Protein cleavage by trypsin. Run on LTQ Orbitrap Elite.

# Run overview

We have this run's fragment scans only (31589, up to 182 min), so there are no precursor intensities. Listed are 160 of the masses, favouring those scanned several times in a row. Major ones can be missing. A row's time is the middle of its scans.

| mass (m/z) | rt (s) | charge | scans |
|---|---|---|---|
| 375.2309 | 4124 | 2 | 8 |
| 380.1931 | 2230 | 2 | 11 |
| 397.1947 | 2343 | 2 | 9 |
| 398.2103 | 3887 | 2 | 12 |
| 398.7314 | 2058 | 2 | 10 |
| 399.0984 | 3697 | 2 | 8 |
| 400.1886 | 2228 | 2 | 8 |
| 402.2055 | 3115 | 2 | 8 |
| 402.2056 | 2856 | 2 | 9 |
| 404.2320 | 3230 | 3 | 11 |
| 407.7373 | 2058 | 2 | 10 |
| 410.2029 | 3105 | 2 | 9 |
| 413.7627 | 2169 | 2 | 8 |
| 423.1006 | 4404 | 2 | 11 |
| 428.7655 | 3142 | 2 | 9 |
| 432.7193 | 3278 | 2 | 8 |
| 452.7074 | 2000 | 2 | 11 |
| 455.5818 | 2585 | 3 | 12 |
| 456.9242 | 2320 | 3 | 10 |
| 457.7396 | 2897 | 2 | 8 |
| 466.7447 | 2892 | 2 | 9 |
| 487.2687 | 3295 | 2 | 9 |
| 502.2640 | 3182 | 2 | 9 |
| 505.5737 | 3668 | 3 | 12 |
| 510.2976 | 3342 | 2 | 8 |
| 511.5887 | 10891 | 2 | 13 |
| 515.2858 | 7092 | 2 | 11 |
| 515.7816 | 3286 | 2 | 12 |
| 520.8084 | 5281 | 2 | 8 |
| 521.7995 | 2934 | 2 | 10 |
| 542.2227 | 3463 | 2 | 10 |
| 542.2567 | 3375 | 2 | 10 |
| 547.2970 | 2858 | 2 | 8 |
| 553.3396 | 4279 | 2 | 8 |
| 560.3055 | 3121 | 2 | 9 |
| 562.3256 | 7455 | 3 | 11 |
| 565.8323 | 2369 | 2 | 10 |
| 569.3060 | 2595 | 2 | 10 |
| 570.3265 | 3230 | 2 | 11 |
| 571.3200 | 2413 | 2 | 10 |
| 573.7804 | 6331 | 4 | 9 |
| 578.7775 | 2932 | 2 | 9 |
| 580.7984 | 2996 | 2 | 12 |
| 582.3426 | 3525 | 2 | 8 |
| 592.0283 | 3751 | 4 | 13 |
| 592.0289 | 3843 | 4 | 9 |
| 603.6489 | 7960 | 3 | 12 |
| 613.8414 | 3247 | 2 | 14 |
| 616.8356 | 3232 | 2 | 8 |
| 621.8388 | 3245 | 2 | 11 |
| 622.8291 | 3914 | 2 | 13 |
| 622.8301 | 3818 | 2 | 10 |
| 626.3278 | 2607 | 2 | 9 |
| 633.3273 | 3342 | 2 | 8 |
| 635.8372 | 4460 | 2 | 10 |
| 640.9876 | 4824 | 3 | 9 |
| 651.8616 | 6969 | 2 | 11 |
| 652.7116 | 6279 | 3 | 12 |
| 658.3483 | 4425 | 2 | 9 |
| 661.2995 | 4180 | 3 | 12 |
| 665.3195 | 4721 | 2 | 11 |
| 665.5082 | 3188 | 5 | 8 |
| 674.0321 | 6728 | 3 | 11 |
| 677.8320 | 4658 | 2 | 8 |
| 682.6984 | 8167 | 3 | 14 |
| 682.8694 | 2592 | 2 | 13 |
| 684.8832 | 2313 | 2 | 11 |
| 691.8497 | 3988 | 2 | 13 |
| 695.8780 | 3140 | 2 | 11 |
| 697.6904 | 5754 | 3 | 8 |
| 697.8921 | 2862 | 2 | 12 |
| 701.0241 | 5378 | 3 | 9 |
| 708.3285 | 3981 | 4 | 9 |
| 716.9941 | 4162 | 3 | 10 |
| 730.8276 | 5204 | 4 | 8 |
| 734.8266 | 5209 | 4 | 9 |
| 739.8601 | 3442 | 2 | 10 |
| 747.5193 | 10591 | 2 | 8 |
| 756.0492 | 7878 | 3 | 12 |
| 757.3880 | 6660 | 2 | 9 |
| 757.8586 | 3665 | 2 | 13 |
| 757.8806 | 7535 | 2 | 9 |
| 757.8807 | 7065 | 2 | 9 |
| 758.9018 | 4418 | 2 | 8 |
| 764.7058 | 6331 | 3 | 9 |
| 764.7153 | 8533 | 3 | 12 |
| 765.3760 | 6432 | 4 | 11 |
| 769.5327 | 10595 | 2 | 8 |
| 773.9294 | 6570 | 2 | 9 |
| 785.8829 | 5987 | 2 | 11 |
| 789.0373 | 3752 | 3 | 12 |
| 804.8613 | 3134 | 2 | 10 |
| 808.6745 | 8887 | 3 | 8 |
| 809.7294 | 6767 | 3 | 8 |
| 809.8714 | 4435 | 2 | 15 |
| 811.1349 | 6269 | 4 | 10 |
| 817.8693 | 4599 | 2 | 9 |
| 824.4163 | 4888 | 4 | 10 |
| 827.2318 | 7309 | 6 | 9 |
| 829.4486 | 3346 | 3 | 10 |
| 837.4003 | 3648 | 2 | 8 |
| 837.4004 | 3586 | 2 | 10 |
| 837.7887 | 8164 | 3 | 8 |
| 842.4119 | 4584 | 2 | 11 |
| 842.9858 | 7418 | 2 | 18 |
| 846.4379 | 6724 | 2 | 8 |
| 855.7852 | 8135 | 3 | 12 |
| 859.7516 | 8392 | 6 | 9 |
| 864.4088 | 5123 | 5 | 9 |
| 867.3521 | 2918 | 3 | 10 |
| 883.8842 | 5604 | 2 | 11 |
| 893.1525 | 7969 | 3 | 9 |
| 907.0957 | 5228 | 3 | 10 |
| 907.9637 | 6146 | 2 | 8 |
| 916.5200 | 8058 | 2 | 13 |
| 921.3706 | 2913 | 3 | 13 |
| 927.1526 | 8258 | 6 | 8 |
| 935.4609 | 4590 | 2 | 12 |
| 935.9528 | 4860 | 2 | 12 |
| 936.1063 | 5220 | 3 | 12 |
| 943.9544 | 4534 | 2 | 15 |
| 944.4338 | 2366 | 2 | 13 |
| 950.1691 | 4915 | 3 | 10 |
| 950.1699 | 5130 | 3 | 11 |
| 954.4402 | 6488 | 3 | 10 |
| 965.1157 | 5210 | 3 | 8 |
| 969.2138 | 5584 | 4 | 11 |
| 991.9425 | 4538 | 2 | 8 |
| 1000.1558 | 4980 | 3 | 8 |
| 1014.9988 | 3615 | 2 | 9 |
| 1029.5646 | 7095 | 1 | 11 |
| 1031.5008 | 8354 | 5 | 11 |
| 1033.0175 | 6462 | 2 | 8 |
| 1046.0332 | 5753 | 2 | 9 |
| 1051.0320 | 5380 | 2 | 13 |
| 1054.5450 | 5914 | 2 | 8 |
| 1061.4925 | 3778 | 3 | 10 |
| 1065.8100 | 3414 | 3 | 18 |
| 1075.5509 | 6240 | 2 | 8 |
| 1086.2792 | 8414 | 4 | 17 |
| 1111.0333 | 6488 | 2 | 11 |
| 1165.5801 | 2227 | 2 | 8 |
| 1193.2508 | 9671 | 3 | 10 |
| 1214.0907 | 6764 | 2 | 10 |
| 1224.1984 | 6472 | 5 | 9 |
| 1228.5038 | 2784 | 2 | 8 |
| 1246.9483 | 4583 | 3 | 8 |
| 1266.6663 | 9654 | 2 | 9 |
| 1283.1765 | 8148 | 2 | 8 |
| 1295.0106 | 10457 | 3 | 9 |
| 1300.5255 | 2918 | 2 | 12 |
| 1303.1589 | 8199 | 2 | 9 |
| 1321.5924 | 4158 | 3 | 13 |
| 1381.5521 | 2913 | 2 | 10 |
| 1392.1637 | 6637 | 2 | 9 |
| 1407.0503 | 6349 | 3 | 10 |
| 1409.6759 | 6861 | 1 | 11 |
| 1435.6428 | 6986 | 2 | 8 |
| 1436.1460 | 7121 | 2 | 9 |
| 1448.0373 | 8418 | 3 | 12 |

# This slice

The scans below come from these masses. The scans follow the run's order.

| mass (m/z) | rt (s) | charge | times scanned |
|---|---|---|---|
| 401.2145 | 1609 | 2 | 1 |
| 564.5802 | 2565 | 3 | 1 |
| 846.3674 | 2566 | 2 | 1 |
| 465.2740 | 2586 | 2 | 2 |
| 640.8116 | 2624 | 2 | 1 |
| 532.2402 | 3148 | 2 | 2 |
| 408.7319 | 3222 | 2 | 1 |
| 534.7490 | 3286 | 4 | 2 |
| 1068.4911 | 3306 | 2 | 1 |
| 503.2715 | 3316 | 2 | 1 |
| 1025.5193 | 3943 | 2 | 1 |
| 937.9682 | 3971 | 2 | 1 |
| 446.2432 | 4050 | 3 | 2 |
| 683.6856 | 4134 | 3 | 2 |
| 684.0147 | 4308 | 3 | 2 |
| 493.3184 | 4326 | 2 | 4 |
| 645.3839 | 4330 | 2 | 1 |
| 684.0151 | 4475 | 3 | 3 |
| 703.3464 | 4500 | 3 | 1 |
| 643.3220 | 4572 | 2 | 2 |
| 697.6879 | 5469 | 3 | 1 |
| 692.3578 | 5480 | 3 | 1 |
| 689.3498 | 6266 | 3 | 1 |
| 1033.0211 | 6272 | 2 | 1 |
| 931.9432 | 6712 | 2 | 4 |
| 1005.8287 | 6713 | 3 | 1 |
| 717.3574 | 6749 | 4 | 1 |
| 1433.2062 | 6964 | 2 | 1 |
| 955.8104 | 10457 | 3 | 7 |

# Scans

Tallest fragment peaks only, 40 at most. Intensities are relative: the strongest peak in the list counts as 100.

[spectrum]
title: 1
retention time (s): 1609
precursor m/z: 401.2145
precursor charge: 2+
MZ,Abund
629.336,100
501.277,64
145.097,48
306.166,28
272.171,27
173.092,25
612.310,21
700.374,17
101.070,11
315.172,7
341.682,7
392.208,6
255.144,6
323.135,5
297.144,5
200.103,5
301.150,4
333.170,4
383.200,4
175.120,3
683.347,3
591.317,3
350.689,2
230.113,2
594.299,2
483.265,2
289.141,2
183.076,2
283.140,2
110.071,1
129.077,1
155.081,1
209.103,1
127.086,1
Matched peaks: 175.120: y1, 272.171: y2, 501.277: y4, 629.336: y5, 315.172: y5²⁺, 700.374: y6, 350.689: y6²⁺, 173.092: b2, 301.150: b3, 255.144: y2-NH3, 383.200: y3-NH3, 483.265: y4-H2O, 612.310: y5-NH3, 306.166: y5-H2O²⁺, 683.347: y6-NH3, 341.682: y6-H2O²⁺, 155.081: b2-H2O, 283.140: b3-H2O, 145.097: a2, 392.208: p-H2O²⁺, 200.103: int AQ, 230.113: int QT, 101.070: Q immonium
Matches:
1. TAQTQPR, 0.98

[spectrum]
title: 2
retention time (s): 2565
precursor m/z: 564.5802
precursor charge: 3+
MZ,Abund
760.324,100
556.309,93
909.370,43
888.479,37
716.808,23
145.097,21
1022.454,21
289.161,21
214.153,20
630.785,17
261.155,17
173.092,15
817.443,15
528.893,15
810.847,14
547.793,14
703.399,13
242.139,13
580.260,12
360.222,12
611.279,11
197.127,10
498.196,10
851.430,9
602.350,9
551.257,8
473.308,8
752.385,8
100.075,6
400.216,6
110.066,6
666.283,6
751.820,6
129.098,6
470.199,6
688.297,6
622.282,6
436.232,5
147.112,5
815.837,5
Matched peaks: 289.161: y2, 551.257: y4, 666.283: y5, 909.370: y8, 1022.454: y9, 580.260: y10²⁺, 630.785: y11²⁺, 688.297: y12²⁺, 716.808: y13²⁺, 760.324: y14²⁺, 810.847: y15²⁺, 173.092: b2, 145.097: a2
Matches:
1. ATSGDTHLGGEDFDNR, 0.99

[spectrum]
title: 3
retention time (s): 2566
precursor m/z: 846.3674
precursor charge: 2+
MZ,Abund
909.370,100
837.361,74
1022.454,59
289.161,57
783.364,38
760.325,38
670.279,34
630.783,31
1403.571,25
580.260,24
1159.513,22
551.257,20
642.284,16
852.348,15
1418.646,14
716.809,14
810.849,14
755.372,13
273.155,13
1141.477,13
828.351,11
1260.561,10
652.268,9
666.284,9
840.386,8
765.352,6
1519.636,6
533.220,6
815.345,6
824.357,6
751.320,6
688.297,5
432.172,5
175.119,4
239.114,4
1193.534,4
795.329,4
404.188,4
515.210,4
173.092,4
The same neutral mass as scan 2, in a different charge state and at about the same time. Recurring here: that scan's y8, y9, y10²⁺, y11²⁺, y12²⁺, y13²⁺, y14²⁺ and y15²⁺.
Matched peaks: 175.119: y1, 289.161: y2, 404.188: y3, 551.257: y4, 666.284: y5, 795.329: y6, 852.348: y7, 909.370: y8, 1022.454: y9, 1159.513: y10, 580.260: y10²⁺, 1260.561: y11, 630.783: y11²⁺, 688.297: y12²⁺, 716.809: y13²⁺, 1519.636: y14, 760.325: y14²⁺, 810.849: y15²⁺, 173.092: b2, 432.172: b5, 533.220: b6, 670.279: b7, 783.364: b8, 840.386: b9, 1141.477: b12, 1403.571: b14, 751.320: y14-H2O²⁺, 515.210: b6-H2O, 652.268: b7-H2O, 765.352: b8-H2O, 642.284: a7, 755.372: a8, 837.361: p-H2O²⁺, 239.114: int TH
Matches:
1. ATSGDTHLGGEDFDNR, 0.99

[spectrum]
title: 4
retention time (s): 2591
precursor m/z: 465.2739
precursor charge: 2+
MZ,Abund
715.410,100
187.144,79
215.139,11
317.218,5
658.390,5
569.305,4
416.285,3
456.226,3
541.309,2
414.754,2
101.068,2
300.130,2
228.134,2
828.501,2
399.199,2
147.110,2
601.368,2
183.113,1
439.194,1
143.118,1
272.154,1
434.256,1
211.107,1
Matched peaks: 317.218: y3, 416.285: y4, 601.368: y6, 658.390: y7, 715.410: y8, 828.501: y9, 414.754: y9²⁺, 215.139: b2, 187.144: a2, 228.134: int QV, 300.130: int GGGQ
Matches:
1. TIGGGQVGIK, 0.99

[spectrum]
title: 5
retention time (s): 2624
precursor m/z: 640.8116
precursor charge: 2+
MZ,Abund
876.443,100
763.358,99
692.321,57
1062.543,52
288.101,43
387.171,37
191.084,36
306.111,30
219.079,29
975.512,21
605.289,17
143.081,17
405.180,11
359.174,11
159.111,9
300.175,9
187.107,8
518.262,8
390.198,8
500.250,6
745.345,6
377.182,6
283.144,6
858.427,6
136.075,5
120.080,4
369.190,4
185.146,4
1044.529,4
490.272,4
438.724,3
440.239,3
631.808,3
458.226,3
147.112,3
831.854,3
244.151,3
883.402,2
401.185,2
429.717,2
Matched peaks: 147.112: y1, 390.198: y3, 605.289: y5, 692.321: y6, 876.443: y8, 438.724: y8²⁺, 975.512: y9, 1062.543: y10, 219.079: b2, 306.111: b3, 405.180: b4, 518.262: b5, 763.358: b8, 858.427: y8-H2O, 429.717: y8-H2O²⁺, 1044.529: y10-H2O, 288.101: b3-H2O, 387.171: b4-H2O, 500.250: b5-H2O, 191.084: a2, 377.182: a4, 490.272: a5, 631.808: p-H2O²⁺, 159.111: int SV-CO, 187.107: int SV
Matches:
1. SMSVLASSQNEK, 0.99

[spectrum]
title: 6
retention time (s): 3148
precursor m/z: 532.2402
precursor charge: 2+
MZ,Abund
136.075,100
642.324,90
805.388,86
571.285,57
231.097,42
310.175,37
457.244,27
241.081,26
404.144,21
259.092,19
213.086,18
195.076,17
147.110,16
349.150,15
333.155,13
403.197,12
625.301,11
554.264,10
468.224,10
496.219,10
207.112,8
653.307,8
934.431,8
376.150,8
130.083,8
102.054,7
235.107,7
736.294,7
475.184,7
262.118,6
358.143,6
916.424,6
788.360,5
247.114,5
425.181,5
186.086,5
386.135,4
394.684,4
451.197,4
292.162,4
Matched peaks: 147.110: y1, 310.175: y2, 457.244: y3, 571.285: y4, 642.324: y5, 805.388: y6, 403.197: y6²⁺, 934.431: y7, 259.092: b2, 292.162: y2-H2O, 554.264: y4-NH3, 625.301: y5-NH3, 788.360: y6-NH3, 394.684: y6-NH3²⁺, 916.424: y7-H2O, 241.081: b2-H2O, 404.144: b3-H2O, 475.184: b4-H2O, 736.294: b6-H2O, 102.054: a1, 231.097: a2, 186.086: int AN, 207.112: int YA-CO, 235.107: int YA, 262.118: int NF, 333.155: int ANF, 349.150: int YAN, 425.181: int NFY, 496.219: int YANF, 136.075: Y immonium
Matches:
1. EEYANFYK, 0.99

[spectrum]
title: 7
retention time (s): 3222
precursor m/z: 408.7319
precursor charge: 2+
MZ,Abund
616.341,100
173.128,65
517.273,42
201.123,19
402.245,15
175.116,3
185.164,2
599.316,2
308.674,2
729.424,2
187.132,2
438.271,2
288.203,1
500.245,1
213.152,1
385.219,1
Matched peaks: 175.116: y1, 288.203: y2, 402.245: y3, 517.273: y4, 616.341: y5, 308.674: y5²⁺, 729.424: y6, 201.123: b2, 385.219: y3-NH3, 500.245: y4-NH3, 599.316: y5-NH3, 173.128: a2
Matches:
1. SLVDNLR, 0.50
2. SLVDNIR, 0.50
These differ only by I and L, which have the same mass.

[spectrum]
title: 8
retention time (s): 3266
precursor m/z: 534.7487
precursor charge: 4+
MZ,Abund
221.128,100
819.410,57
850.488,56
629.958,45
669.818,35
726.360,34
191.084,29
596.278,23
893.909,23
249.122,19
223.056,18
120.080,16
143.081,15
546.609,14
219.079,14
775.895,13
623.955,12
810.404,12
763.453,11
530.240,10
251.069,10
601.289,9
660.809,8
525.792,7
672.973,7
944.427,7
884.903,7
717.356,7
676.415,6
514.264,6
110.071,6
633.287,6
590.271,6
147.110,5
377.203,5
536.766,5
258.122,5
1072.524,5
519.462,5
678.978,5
Matched peaks: 147.110: y1, 377.203: y3, 514.264: y4, 1072.524: y9, 536.766: y9²⁺, 601.289: y10²⁺, 669.818: y11²⁺, 726.360: y12²⁺, 775.895: y13²⁺, 819.410: y14²⁺, 546.609: y14³⁺, 893.909: y15²⁺, 596.278: y15³⁺, 944.427: y16²⁺, 629.958: y16³⁺, 678.978: y17³⁺, 249.122: b2, 660.809: y11-H2O²⁺, 717.356: y12-H2O²⁺, 810.404: y14-H2O²⁺, 884.903: y15-H2O²⁺, 221.128: a2, 110.071: H immonium, 120.080: F immonium
Matches:
1. TFTC[+45.9877]SVLHEGLHNHHTEK, 0.99

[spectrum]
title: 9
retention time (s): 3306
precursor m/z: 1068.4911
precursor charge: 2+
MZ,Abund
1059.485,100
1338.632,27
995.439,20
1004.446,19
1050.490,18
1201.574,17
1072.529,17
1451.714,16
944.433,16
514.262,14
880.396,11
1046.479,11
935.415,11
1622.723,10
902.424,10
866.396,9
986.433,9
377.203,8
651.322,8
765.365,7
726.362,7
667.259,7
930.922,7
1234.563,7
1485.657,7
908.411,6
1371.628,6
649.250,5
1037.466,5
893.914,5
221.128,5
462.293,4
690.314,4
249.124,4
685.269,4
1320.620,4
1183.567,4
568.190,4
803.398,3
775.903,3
Same neutral mass as scan 8, at another charge. Shared peaks include scan 8's b2, y3, y4, y9, y12²⁺, y13²⁺, y15²⁺ and y16²⁺.
Matched peaks: 377.203: y3, 514.262: y4, 651.322: y5, 765.365: y6, 902.424: y7, 1072.529: y9, 1201.574: y10, 1338.632: y11, 1451.714: y12, 726.362: y12²⁺, 775.903: y13²⁺, 893.914: y15²⁺, 944.433: y16²⁺, 249.124: b2, 685.269: b6, 935.415: b8, 1234.563: b11, 1371.628: b12, 1485.657: b13, 1622.723: b14, 880.396: b15²⁺, 930.922: b16²⁺, 995.439: b17²⁺, 1183.567: y10-H2O, 1320.620: y11-H2O, 568.190: b5-H2O, 667.259: b6-H2O, 986.433: b17-H2O²⁺, 221.128: a2, 1059.485: p-H2O²⁺
Matches:
1. TFTC[+45.9877]SVLHEGLHNHHTEK, 0.99

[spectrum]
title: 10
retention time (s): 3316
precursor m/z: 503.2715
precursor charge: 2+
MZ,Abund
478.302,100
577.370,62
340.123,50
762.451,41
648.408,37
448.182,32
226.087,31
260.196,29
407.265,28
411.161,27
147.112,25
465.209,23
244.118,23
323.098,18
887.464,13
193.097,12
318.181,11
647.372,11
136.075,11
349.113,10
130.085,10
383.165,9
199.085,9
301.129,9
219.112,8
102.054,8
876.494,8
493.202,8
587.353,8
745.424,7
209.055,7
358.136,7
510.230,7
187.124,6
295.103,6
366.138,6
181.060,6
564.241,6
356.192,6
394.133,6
Matched peaks: 147.112: y1, 260.196: y2, 407.265: y3, 478.302: y4, 577.370: y5, 648.408: y6, 762.451: y7, 876.494: y8, 358.136: b3, 130.085: y1-NH3, 745.424: y7-NH3, 340.123: b3-H2O, 411.161: b4-H2O, 510.230: b5-H2O, 102.054: a1, 219.112: int AF, 318.181: int VAF, 356.192: int NAVA
Matches:
1. ENNAVAFIK, 0.99

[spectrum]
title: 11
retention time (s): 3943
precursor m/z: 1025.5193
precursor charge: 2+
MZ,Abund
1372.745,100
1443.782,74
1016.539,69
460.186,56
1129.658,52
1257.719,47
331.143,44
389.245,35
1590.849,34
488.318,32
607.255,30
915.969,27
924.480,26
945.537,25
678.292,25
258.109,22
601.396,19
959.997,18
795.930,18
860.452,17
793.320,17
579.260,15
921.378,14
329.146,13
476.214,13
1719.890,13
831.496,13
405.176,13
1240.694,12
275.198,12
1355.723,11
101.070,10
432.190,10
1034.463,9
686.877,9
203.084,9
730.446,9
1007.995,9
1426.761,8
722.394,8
Matched peaks: 488.318: y4, 730.446: y6, 831.496: y7, 945.537: y8, 1129.658: y10, 1257.719: y11, 1372.745: y12, 686.877: y12²⁺, 1443.782: y13, 722.394: y13²⁺, 1590.849: y14, 795.930: y14²⁺, 1719.890: y15, 860.452: y15²⁺, 924.480: y16²⁺, 959.997: y17²⁺, 203.084: b2, 331.143: b3, 460.186: b4, 607.255: b5, 678.292: b6, 793.320: b7, 921.378: b8, 1034.463: b9, 1240.694: y11-NH3, 1355.723: y12-NH3, 1426.761: y13-NH3, 915.969: y16-NH3²⁺, 432.190: a4, 579.260: a5, 258.109: int QE, 329.146: int AQE, 405.176: int QEF, 476.214: int AQEF, 101.070: Q immonium
Matches:
1. MAQEFAN[+0.9840]QLANTEIVNKK, 0.98

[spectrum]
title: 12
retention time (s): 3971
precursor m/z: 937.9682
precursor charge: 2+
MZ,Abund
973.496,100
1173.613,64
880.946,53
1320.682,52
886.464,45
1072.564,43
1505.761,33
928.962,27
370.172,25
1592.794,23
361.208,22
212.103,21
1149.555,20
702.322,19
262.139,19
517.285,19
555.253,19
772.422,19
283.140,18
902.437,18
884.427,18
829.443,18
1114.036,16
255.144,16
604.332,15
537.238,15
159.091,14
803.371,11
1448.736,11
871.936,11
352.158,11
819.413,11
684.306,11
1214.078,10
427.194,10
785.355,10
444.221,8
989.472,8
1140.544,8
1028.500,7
Matched peaks: 262.139: y2, 361.208: y3, 604.332: y6, 772.422: y8, 829.443: y9, 886.464: y10, 973.496: y11, 1072.564: y12, 1173.613: y13, 1320.682: y14, 1448.736: y15, 1505.761: y16, 1592.794: y17, 880.946: y19²⁺, 212.103: b3, 283.140: b4, 370.172: b5, 427.194: b6, 555.253: b7, 702.322: b8, 803.371: b9, 902.437: b10, 989.472: b11, 871.936: y19-H2O²⁺, 352.158: b5-H2O, 537.238: b7-H2O, 684.306: b8-H2O, 785.355: b9-H2O, 884.427: b10-H2O, 255.144: a4, 928.962: p-H2O²⁺
Matches:
1. GGPASGQFTVSGGPASGVVDK, 0.99

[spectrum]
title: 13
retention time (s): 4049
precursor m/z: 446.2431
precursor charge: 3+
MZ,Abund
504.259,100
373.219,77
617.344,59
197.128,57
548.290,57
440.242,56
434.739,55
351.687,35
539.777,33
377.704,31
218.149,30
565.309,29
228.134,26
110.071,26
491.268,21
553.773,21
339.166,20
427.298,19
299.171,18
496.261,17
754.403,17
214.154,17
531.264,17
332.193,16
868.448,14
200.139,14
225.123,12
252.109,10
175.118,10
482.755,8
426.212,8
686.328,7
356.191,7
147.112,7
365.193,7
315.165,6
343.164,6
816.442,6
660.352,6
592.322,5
Matched peaks: 175.118: y1, 373.219: y3, 504.259: y4, 617.344: y5, 754.403: y6, 377.704: y6²⁺, 868.448: y7, 491.268: y8²⁺, 548.290: y9²⁺, 356.191: b3, 482.755: b8²⁺, 426.212: y7-NH3²⁺, 539.777: y9-NH3²⁺, 225.123: b2-NH3, 339.166: b3-NH3, 565.309: b5-H2O, 351.687: b6-H2O²⁺, 816.442: b7-NH3, 214.154: a2, 440.242: p-H2O³⁺, 200.139: int LN-CO, 228.134: int LN, 252.109: int NH, 365.193: int LNH, 110.071: H immonium
Matches:
1. QLNLNHIMPTR, 0.99

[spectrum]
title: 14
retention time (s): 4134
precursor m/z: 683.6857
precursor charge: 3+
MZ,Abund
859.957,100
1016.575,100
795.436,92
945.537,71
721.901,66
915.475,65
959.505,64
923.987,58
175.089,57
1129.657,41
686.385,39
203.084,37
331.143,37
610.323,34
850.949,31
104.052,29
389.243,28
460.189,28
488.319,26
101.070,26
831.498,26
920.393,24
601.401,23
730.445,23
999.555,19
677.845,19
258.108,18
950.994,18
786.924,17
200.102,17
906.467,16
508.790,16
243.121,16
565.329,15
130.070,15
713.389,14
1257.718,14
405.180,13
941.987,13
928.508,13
Against scan 11, this peptide measures about 0.99 Da lighter. Shared peaks include scan 11's b3, b4, y4, y6, y7, y8, y10 and y11. Moved by the same mass, divided by the ion's charge: scan 11's b8 to 920.393, y12²⁺ to 686.385, y13²⁺ to 721.901, y14²⁺ to 795.436, y15²⁺ to 859.957.
Matched peaks: 488.319: y4, 601.401: y5, 730.445: y6, 831.498: y7, 945.537: y8, 1016.575: y9, 508.790: y9²⁺, 1129.657: y10, 565.329: y10²⁺, 1257.718: y11, 686.385: y12²⁺, 721.901: y13²⁺, 795.436: y14²⁺, 859.957: y15²⁺, 923.987: y16²⁺, 959.505: y17²⁺, 203.084: b2, 331.143: b3, 460.189: b4, 920.393: b8, 928.508: y8-NH3, 999.555: y9-NH3, 713.389: y13-NH3²⁺, 786.924: y14-NH3²⁺, 850.949: y15-H2O²⁺, 915.475: y16-NH3²⁺, 950.994: y17-NH3²⁺, 175.089: a2, 200.102: int AQ, 258.108: int QE, 405.180: int QEF, 101.070: Q immonium, 104.052: M immonium
Matches:
1. MAQEFANQLANTEIVNKK, 0.99

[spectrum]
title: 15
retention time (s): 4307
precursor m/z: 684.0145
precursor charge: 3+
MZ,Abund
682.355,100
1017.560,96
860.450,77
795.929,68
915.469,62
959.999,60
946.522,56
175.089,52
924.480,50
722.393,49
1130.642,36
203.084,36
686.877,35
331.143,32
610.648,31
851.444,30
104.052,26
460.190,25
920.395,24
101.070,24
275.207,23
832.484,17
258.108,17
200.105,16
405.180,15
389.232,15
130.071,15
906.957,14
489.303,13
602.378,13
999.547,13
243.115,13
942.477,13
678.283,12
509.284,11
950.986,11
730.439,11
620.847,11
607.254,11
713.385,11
The same neutral mass as scan 11, at another charge, but 6 min later. A modification may sit on another residue here, which would move the fragments between the two sites. Shared peaks include that scan's b4, b5, y12²⁺, y13²⁺, y14²⁺, y15²⁺, y16²⁺ and y17²⁺.
Matched peaks: 275.207: y2, 489.303: y4, 832.484: y7, 946.522: y8, 1017.560: y9, 509.284: y9²⁺, 1130.642: y10, 686.877: y12²⁺, 722.393: y13²⁺, 795.929: y14²⁺, 860.450: y15²⁺, 924.480: y16²⁺, 959.999: y17²⁺, 203.084: b2, 331.143: b3, 460.190: b4, 607.254: b5, 920.395: b8, 999.547: y9-H2O, 620.847: y11-H2O²⁺, 713.385: y13-H2O²⁺, 851.444: y15-H2O²⁺, 915.469: y16-H2O²⁺, 950.986: y17-H2O²⁺, 175.089: a2, 200.105: int AQ, 258.108: int QE, 405.180: int QEF, 101.070: Q immonium, 104.052: M immonium
Matches:
1. MAQEFANQLANTEIVN[+0.9840]KK, 0.95

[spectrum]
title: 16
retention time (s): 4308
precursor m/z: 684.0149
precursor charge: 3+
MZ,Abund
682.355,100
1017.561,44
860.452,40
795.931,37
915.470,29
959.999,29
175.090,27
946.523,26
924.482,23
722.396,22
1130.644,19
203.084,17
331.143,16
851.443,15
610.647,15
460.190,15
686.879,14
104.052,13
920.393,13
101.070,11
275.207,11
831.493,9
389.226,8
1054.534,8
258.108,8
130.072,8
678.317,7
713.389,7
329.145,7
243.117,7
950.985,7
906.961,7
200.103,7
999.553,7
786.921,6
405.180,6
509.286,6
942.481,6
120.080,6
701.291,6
The same neutral mass as scan 11, at another charge, but 6 min later. A modification may sit on another residue here, which would move the fragments between the two sites. Shared peaks include scan 11's b4, y7, y12²⁺, y13²⁺, y14²⁺, y15²⁺, y16²⁺ and y17²⁺.
Matched peaks: 275.207: y2, 831.493: y7, 946.523: y8, 1017.561: y9, 509.286: y9²⁺, 1130.644: y10, 686.879: y12²⁺, 722.396: y13²⁺, 795.931: y14²⁺, 860.452: y15²⁺, 924.482: y16²⁺, 959.999: y17²⁺, 203.084: b2, 331.143: b3, 460.190: b4, 920.393: b8, 999.553: y9-H2O, 713.389: y13-H2O²⁺, 786.921: y14-H2O²⁺, 851.443: y15-H2O²⁺, 915.470: y16-H2O²⁺, 950.985: y17-H2O²⁺, 175.090: a2, 200.103: int AQ, 258.108: int QE, 329.145: int AQE, 405.180: int QEF, 101.070: Q immonium, 104.052: M immonium, 120.080: F immonium
Matches:
1. MAQEFANQLAN[+0.9840]TEIVNKK, 0.95

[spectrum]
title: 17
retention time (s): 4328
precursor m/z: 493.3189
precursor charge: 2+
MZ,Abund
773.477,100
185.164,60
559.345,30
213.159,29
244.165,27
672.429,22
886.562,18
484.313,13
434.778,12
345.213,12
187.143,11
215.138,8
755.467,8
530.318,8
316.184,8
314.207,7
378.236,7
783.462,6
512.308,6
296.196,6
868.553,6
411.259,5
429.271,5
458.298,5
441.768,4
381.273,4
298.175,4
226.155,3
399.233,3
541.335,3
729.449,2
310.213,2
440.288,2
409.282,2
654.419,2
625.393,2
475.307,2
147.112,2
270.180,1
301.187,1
Matched peaks: 147.112: y1, 244.165: y2, 345.213: y3, 458.298: y4, 559.345: y5, 672.429: y6, 773.477: y7, 886.562: y8, 213.159: b2, 314.207: b3, 226.155: y2-H2O, 440.288: y4-H2O, 541.335: y5-H2O, 654.419: y6-H2O, 755.467: y7-H2O, 378.236: y7-H2O²⁺, 868.553: y8-H2O, 434.778: y8-H2O²⁺, 296.196: b3-H2O, 409.282: b4-H2O, 185.164: a2, 484.313: p-H2O²⁺, 187.143: int LT-CO, 215.138: int LT, 298.175: int TIT-H2O, 316.184: int TIT, 429.271: int LTIT
Matches:
1. VLTITLTPK, 0.99

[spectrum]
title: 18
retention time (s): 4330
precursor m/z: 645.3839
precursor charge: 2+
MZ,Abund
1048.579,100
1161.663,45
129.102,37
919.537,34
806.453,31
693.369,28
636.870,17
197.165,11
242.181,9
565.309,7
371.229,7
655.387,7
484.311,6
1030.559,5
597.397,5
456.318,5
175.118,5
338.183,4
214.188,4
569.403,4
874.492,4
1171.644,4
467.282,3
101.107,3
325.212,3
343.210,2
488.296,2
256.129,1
Matched peaks: 693.369: y5, 806.453: y6, 919.537: y7, 1048.579: y8, 1161.663: y9, 371.229: b3, 484.311: b4, 597.397: b5, 129.102: y1-H2O, 467.282: b4-NH3, 101.107: a1, 214.188: a2, 456.318: a4, 569.403: a5, 636.870: p-NH3²⁺
Matches:
1. KIELIVFWNK, 0.99

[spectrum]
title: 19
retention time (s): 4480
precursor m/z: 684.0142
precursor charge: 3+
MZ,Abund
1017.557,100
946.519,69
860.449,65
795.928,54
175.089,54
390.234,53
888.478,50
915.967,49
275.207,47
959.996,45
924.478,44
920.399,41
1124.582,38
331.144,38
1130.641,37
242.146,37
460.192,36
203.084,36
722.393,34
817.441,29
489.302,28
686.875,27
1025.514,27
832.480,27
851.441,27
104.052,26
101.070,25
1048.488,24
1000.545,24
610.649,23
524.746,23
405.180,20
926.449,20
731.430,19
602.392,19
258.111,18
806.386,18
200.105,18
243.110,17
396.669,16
Same precursor as scan 15, but 3 min later. The peaks in common include that scan's y9, y10, y12²⁺, y13²⁺, y14²⁺, y15²⁺, y16²⁺ and y17²⁺.
Matched peaks: 275.207: y2, 390.234: y3, 489.302: y4, 602.392: y5, 731.430: y6, 832.480: y7, 946.519: y8, 1017.557: y9, 1130.641: y10, 686.875: y12²⁺, 722.393: y13²⁺, 795.928: y14²⁺, 860.449: y15²⁺, 924.478: y16²⁺, 959.996: y17²⁺, 203.084: b2, 331.144: b3, 920.399: b8, 851.441: y15-H2O²⁺, 915.967: y16-NH3²⁺, 175.089: a2, 1025.514: p²⁺, 200.105: int AQ, 243.110: int NQ, 258.111: int QE, 101.070: Q immonium, 104.052: M immonium
Matches:
1. MAQEFANQLANTEIVN[+0.9840]KK, 0.99

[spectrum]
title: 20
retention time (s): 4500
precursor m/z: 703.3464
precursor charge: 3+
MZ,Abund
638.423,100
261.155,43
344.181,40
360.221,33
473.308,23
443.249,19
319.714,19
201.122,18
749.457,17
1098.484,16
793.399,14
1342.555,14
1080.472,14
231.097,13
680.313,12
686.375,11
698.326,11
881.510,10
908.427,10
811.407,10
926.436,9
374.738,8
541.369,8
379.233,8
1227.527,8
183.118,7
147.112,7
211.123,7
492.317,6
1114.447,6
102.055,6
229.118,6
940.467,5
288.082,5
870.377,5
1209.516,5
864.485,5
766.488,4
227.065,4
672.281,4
Matched peaks: 147.112: y1, 541.369: y5, 638.423: y6, 319.714: y6²⁺, 766.488: y7, 881.510: y8, 940.467: y17²⁺, 229.118: b2, 698.326: b6, 811.407: b7, 926.436: b8, 1098.484: b10, 1227.527: b11, 1342.555: b12, 749.457: y7-NH3, 864.485: y8-NH3, 680.313: b6-H2O, 793.399: b7-H2O, 908.427: b8-H2O, 1080.472: b10-H2O, 1209.516: b11-H2O, 102.055: a1, 201.122: a2, 288.082: int DGD, 379.233: int PAPI, 492.317: int PAPII
Matches:
1. EVGQHFLDGDEDQPAPIIK, 0.99

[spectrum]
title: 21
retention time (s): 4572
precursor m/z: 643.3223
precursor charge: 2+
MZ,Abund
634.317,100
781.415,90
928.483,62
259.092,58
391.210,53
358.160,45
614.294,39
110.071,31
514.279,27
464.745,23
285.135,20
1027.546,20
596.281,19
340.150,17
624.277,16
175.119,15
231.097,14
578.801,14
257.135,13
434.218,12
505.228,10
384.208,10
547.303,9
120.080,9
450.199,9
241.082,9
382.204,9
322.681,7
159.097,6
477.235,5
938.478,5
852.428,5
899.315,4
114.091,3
Matched peaks: 175.119: y1, 434.218: y3, 547.303: y4, 322.681: y5²⁺, 781.415: y6, 391.210: y6²⁺, 928.483: y7, 464.745: y7²⁺, 1027.546: y8, 514.279: y8²⁺, 578.801: y9²⁺, 259.092: b2, 358.160: b3, 505.228: b4, 852.428: b7, 241.082: b2-H2O, 340.150: b3-H2O, 624.277: b5-H2O, 231.097: a2, 477.235: a4, 634.317: p-H2O²⁺, 285.135: int FH, 110.071: H immonium, 120.080: F immonium
Matches:
1. EEVFHPIMQR, 0.99

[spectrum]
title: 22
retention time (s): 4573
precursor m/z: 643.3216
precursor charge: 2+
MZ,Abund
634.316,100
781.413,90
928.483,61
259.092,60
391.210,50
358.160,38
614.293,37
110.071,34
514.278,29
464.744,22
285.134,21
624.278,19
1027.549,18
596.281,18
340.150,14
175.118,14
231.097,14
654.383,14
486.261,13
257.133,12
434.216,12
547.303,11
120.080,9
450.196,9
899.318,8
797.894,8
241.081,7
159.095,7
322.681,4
The same precursor as scan 21 and at about the same time. Recurring here: that scan's y4, y5²⁺, y6, y6²⁺, y7, y7²⁺, y8 and y8²⁺.
Matched peaks: 175.118: y1, 434.216: y3, 547.303: y4, 322.681: y5²⁺, 781.413: y6, 391.210: y6²⁺, 928.483: y7, 464.744: y7²⁺, 1027.549: y8, 514.278: y8²⁺, 259.092: b2, 358.160: b3, 241.081: b2-H2O, 340.150: b3-H2O, 624.278: b5-H2O, 231.097: a2, 634.316: p-H2O²⁺, 285.134: int FH, 110.071: H immonium, 120.080: F immonium
Matches:
1. EEVFHPIMQR, 0.99

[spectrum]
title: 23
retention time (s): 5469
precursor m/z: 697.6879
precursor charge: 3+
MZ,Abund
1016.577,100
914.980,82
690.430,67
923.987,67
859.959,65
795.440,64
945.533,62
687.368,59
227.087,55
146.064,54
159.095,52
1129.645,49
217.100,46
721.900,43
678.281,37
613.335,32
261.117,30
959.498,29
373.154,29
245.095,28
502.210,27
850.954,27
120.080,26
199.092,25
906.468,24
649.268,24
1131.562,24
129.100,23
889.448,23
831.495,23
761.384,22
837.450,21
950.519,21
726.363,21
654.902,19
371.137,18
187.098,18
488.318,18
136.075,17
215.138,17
Compared with scan 14, this peptide measures about 42.01 Da heavier. Shared peaks include scan 14's y8, y9, y10, y13²⁺, y14²⁺, y15²⁺, y16²⁺ and y17²⁺. Moved by the same mass: that scan's b2 to 245.095, b3 to 373.154.
Matched peaks: 488.318: y4, 831.495: y7, 945.533: y8, 1016.577: y9, 1129.645: y10, 721.900: y13²⁺, 795.440: y14²⁺, 859.959: y15²⁺, 923.987: y16²⁺, 959.498: y17²⁺, 245.095: b2, 373.154: b3, 649.268: b5, 850.954: y15-H2O²⁺, 914.980: y16-H2O²⁺, 227.087: b2-H2O, 146.064: a1, 217.100: a2, 120.080: F immonium
Matches:
1. [+42.0106]-MAQEFANQLANTEIVNKK, 0.75

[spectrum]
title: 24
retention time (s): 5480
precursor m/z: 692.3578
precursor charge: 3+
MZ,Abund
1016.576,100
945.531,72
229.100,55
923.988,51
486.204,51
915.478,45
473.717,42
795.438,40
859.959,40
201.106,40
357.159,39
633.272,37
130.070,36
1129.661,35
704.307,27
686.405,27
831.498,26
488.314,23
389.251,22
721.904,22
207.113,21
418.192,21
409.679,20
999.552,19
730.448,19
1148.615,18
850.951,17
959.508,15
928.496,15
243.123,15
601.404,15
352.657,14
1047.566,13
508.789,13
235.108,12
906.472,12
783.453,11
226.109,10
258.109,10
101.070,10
Compared with scan 14, the neutral mass is about 26.02 Da heavier. The peaks in common include that scan's y9, y9²⁺, y10, y13²⁺, y14²⁺, y15²⁺, y16²⁺ and y17²⁺. Shifted by that mass: scan 14's b2 to 229.100, b3 to 357.159, b4 to 486.204.
Matched peaks: 389.251: y3, 488.314: y4, 601.404: y5, 730.448: y6, 831.498: y7, 945.531: y8, 1016.576: y9, 508.789: y9²⁺, 1129.661: y10, 721.904: y13²⁺, 795.438: y14²⁺, 859.959: y15²⁺, 923.988: y16²⁺, 959.508: y17²⁺, 229.100: b2, 357.159: b3, 486.204: b4, 633.272: b5, 704.307: b6, 999.552: y9-NH3, 850.951: y15-H2O²⁺, 915.478: y16-NH3²⁺, 130.070: a1, 201.106: a2, 258.109: int QE, 101.070: Q immonium
Matches:
1. [+26.0157]-MAQEFANQLANTEIVNKK, 0.85

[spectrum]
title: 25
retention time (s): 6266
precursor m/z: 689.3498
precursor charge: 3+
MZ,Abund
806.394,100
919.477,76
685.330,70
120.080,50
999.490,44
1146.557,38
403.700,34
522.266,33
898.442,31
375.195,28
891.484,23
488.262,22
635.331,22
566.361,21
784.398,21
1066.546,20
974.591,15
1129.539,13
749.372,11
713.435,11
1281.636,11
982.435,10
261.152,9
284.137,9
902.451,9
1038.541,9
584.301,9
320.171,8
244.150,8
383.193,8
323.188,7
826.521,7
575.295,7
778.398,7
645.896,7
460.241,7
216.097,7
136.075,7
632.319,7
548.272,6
Matched peaks: 375.195: y3, 522.266: y4, 685.330: y5, 784.398: y6, 898.442: y7, 999.490: y8, 1146.557: y9, 320.171: b2, 488.262: b4, 635.331: b5, 749.372: b6, 806.394: b7, 403.700: b7²⁺, 919.477: b8, 460.241: b8²⁺, 1066.546: b9, 584.301: b10²⁺, 1281.636: b11, 1129.539: y9-NH3, 902.451: b8-NH3, 575.295: b10-H2O²⁺, 632.319: b11-H2O²⁺, 778.398: a7, 891.484: a8, 216.097: int TN, 120.080: F immonium, 136.075: Y immonium
Matches:
1. RYPAFNGLFTNVYFNNK via the M+1 peak, 0.99

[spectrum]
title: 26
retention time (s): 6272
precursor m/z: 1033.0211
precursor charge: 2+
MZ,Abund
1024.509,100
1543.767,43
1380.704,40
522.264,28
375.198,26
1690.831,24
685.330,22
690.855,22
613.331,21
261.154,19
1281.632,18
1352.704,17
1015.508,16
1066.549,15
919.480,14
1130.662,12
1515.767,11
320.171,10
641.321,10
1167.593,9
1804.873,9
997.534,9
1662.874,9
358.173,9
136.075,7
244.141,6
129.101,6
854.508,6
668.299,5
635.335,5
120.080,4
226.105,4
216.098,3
Matched peaks: 261.154: y2, 375.198: y3, 522.264: y4, 685.330: y5, 320.171: b2, 635.335: b5, 919.480: b8, 1066.549: b9, 1167.593: b10, 1281.632: b11, 641.321: b11²⁺, 1380.704: b12, 690.855: b12²⁺, 1543.767: b13, 1690.831: b14, 1804.873: b15, 129.101: y1-H2O, 358.173: y3-NH3, 668.299: y5-NH3, 1352.704: a12, 1515.767: a13, 1024.509: p-NH3²⁺, 216.098: int TN, 120.080: F immonium, 136.075: Y immonium
Matches:
1. RYPAFNGLFTNVYFNNK, 0.99

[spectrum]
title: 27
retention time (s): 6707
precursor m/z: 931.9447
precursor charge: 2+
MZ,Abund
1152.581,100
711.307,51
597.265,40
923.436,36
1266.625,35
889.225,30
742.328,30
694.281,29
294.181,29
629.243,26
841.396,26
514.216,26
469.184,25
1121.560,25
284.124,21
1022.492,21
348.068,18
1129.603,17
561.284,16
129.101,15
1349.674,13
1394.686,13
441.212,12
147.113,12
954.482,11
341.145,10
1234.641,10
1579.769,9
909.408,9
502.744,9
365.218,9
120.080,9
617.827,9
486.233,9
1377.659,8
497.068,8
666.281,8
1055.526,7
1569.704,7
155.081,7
Matched peaks: 147.113: y1, 294.181: y2, 365.218: y3, 514.216: y4, 629.243: y5, 742.328: y6, 841.396: y7, 954.482: y8, 1055.526: y9, 1152.581: y10, 1266.625: y11, 1394.686: y12, 1579.769: y15, 155.081: b2, 284.124: b3, 341.145: b4, 597.265: b7, 711.307: b8, 909.408: b10, 1022.492: b11, 1121.560: b12, 1234.641: b13, 1349.674: b14, 1569.704: b16, 129.101: y1-H2O, 1377.659: y12-NH3, 694.281: b8-NH3, 923.436: p-NH3²⁺, 441.212: int QNPT, 120.080: F immonium
Matches:
1. PGEGGAQNPTLVIDC[+45.9877]AFK, 0.99

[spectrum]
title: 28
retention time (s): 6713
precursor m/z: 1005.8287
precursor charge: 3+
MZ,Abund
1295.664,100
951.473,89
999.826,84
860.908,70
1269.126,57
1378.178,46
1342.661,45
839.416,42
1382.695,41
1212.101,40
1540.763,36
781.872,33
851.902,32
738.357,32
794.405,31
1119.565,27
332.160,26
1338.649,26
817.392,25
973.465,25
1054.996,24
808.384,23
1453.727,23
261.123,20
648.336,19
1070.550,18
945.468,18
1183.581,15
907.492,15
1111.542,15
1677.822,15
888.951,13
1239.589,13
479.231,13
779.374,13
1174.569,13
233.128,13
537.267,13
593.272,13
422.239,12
Matched peaks: 422.239: y3, 537.267: y4, 794.405: y7, 907.492: y8, 1070.550: y9, 1295.664: y12, 648.336: y12²⁺, 1382.695: y13, 1453.727: y14, 1540.763: y15, 1677.822: y16, 839.416: y16²⁺, 888.951: y17²⁺, 1119.565: y21²⁺, 1212.101: y23²⁺, 1269.126: y24²⁺, 1342.661: y25²⁺, 1378.178: y26²⁺, 951.473: y27³⁺, 261.123: b2, 332.160: b3, 479.231: b4, 593.272: b5, 1239.589: b11, 1338.649: b12, 738.357: b13²⁺, 781.872: b14²⁺, 817.392: b15²⁺, 860.908: b16²⁺, 973.465: b19²⁺, 1054.996: b20²⁺, 1111.542: b21²⁺, 808.384: b15-H2O²⁺, 851.902: b16-H2O²⁺, 1174.569: b23-H2O²⁺, 233.128: a2, 999.826: p-H2O³⁺
Matches:
1. YPAFNGQFQSVVHSASPGAYIGSIDQFK, 0.95
2. PYAFNGQFQSVVHSASPGAYIGSIDQFK, 0.05
Two adjacent residues could be the other way round.

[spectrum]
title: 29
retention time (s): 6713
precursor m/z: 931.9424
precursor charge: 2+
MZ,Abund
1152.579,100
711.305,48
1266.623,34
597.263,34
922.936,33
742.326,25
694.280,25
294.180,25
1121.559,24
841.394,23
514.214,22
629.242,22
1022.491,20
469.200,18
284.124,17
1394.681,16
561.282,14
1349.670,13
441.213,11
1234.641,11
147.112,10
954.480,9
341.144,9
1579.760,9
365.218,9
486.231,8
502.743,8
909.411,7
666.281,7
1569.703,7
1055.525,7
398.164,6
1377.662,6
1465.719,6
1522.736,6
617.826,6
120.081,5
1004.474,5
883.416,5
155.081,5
The same precursor as scan 27 and at about the same time. Recurring here: that scan's y6, y7, y8, y9, y10, y11, y12 and y15.
Matched peaks: 147.112: y1, 294.180: y2, 365.218: y3, 514.214: y4, 629.242: y5, 742.326: y6, 841.394: y7, 954.480: y8, 1055.525: y9, 1152.579: y10, 1266.623: y11, 1394.681: y12, 1465.719: y13, 1522.736: y14, 1579.760: y15, 883.416: y17²⁺, 155.081: b2, 284.124: b3, 341.144: b4, 398.164: b5, 469.200: b6, 597.263: b7, 711.305: b8, 909.411: b10, 1022.491: b11, 1121.559: b12, 1234.641: b13, 1349.670: b14, 1569.703: b16, 1377.662: y12-NH3, 694.280: b8-NH3, 1004.474: b11-H2O, 922.936: p-H2O²⁺, 120.081: F immonium
Matches:
1. PGEGGAQNPTLVIDC[+45.9877]AFK, 0.99

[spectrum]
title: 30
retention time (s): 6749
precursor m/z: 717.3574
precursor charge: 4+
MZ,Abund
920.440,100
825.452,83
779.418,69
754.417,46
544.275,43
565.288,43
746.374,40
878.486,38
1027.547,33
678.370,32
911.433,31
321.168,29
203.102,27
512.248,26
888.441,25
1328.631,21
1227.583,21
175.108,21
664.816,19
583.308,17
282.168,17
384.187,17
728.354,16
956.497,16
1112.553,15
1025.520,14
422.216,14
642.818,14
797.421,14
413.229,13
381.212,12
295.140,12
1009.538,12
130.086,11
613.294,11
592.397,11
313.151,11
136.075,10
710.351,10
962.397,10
Matched peaks: 565.288: y5, 678.370: y6, 779.418: y7, 878.486: y8, 1025.520: y9, 1112.553: y10, 1227.583: y11, 1328.631: y12, 664.816: y12²⁺, 920.440: y18²⁺, 203.102: b2, 583.308: b6, 746.374: b7, 1027.547: b10, 130.086: y1-NH3, 381.212: y7-H2O²⁺, 888.441: y18-CH4SO²⁺, 911.433: y18-H2O²⁺, 728.354: b7-H2O, 1009.538: b10-H2O, 175.108: a2, 313.151: int APGS, 384.187: int PGSAA, 512.248: int PGSAAQ, 544.275: int PPSVY, 136.075: Y immonium
Matches:
1. TTPPSVYPLAPGSAAQTN[+0.9840]SM[+15.9949]VTLGC[+45.9877]LVK, 0.90

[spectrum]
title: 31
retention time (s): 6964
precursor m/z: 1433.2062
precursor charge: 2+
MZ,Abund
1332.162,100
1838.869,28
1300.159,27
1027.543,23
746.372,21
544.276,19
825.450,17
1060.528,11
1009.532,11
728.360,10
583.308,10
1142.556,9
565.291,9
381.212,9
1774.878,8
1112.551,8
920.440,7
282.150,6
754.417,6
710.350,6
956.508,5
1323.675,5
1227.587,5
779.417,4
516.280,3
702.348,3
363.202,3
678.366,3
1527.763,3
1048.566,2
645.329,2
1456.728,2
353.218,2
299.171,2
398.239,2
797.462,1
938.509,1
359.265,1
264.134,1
Matched peaks: 359.265: y3, 678.366: y6, 779.417: y7, 1112.551: y10, 1838.869: y18, 1060.528: y21²⁺, 1332.162: y26²⁺, 583.308: b6, 746.372: b7, 956.508: b9, 1027.543: b10, 1774.878: y18-CH4SO, 1300.159: y26-CH4SO²⁺, 728.360: b7-H2O, 1009.532: b10-H2O, 381.212: int PPSV, 544.276: int PPSVY
Matches:
1. TTPPSVYPLAPGSAAQTNSM[+15.9949]VTLGC[+45.9877]LVK, 0.20
2. TTPPSVYPLAP[+15.9949]GSAAQTNSMVTLGC[+45.9877]LVK, 0.15
Positional isomers that this scan does not fully resolve.

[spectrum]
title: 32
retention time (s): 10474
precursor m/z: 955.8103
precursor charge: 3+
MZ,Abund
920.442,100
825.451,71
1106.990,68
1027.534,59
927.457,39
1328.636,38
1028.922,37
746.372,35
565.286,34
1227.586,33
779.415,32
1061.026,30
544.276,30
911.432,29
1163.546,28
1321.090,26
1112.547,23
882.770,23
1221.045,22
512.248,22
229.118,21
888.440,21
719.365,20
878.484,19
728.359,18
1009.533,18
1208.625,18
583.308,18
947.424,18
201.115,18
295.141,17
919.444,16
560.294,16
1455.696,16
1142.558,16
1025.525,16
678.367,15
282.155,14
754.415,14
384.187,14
Compared with scan 30, the neutral mass is about 0.99 Da lighter. Shared peaks include that scan's b7, b10, y5, y6, y7, y8, y9 and y10.
Matched peaks: 565.286: y5, 678.367: y6, 779.415: y7, 878.484: y8, 1025.525: y9, 1112.547: y10, 1455.696: y13, 728.359: y13²⁺, 888.440: y26³⁺, 583.308: b6, 746.372: b7, 1027.534: b10, 911.432: y18-NH3²⁺, 1009.533: b10-H2O, 384.187: int PGSAA, 512.248: int PGSAAQ, 544.276: int PPSVY
Matches:
1. TTPPSVYPLAPGSAAQTNSM[+15.9949]VTLGC[+45.9877]LVK, 0.90

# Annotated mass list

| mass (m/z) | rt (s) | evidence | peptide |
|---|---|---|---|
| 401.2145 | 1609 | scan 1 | TAQTQPR |
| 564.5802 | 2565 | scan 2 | ATSGDTHLGGEDFDNR |
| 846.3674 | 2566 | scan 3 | ATSGDTHLGGEDFDNR |
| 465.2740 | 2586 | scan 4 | TIGGGQVGIK |
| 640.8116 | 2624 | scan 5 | SMSVLASSQNEK |
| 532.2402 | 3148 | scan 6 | EEYANFYK |
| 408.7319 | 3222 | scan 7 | SLVDNLR (I or L uncertain) |
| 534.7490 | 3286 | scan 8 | TFTC[+45.9877]SVLHEGLHNHHTEK |
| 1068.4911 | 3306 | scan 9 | TFTC[+45.9877]SVLHEGLHNHHTEK |
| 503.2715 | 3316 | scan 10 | ENNAVAFIK |
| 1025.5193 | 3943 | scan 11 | MAQEFAN[+0.9840]QLANTEIVNKK |
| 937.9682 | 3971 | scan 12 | GGPASGQFTVSGGPASGVVDK |
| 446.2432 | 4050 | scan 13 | QLNLNHIMPTR |
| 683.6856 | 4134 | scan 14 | MAQEFANQLANTEIVNKK |
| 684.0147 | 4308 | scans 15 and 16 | MAQEFANQLANTEIVN[+0.9840]KK |
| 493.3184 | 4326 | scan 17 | VLTITLTPK |
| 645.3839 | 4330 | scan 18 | KIELIVFWNK |
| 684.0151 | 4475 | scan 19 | MAQEFANQLANTEIVN[+0.9840]KK |
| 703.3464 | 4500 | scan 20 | EVGQHFLDGDEDQPAPIIK |
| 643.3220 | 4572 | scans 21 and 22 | EEVFHPIMQR |
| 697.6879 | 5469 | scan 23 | [+42.0106]-MAQEFANQLANTEIVNKK (uncertain) |
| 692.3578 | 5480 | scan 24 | [+26.0157]-MAQEFANQLANTEIVNKK |
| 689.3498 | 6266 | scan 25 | RYPAFNGLFTNVYFNNK via the M+1 peak |
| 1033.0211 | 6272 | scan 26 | RYPAFNGLFTNVYFNNK |
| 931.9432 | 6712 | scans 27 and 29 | PGEGGAQNPTLVIDC[+45.9877]AFK |
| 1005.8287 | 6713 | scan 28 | YPAFNGQFQSVVHSASPGAYIGSIDQFK |
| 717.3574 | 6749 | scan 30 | TTPPSVYPLAPGSAAQTN[+0.9840]SM[+15.9949]VTLGC[+45.9877]LVK |
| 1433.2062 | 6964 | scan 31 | TTPPSVYPLAPGSAAQTNSM[+15.9949]VTLGC[+45.9877]LVK (only a guess) |
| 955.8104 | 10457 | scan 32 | TTPPSVYPLAPGSAAQTNSM[+15.9949]VTLGC[+45.9877]LVK |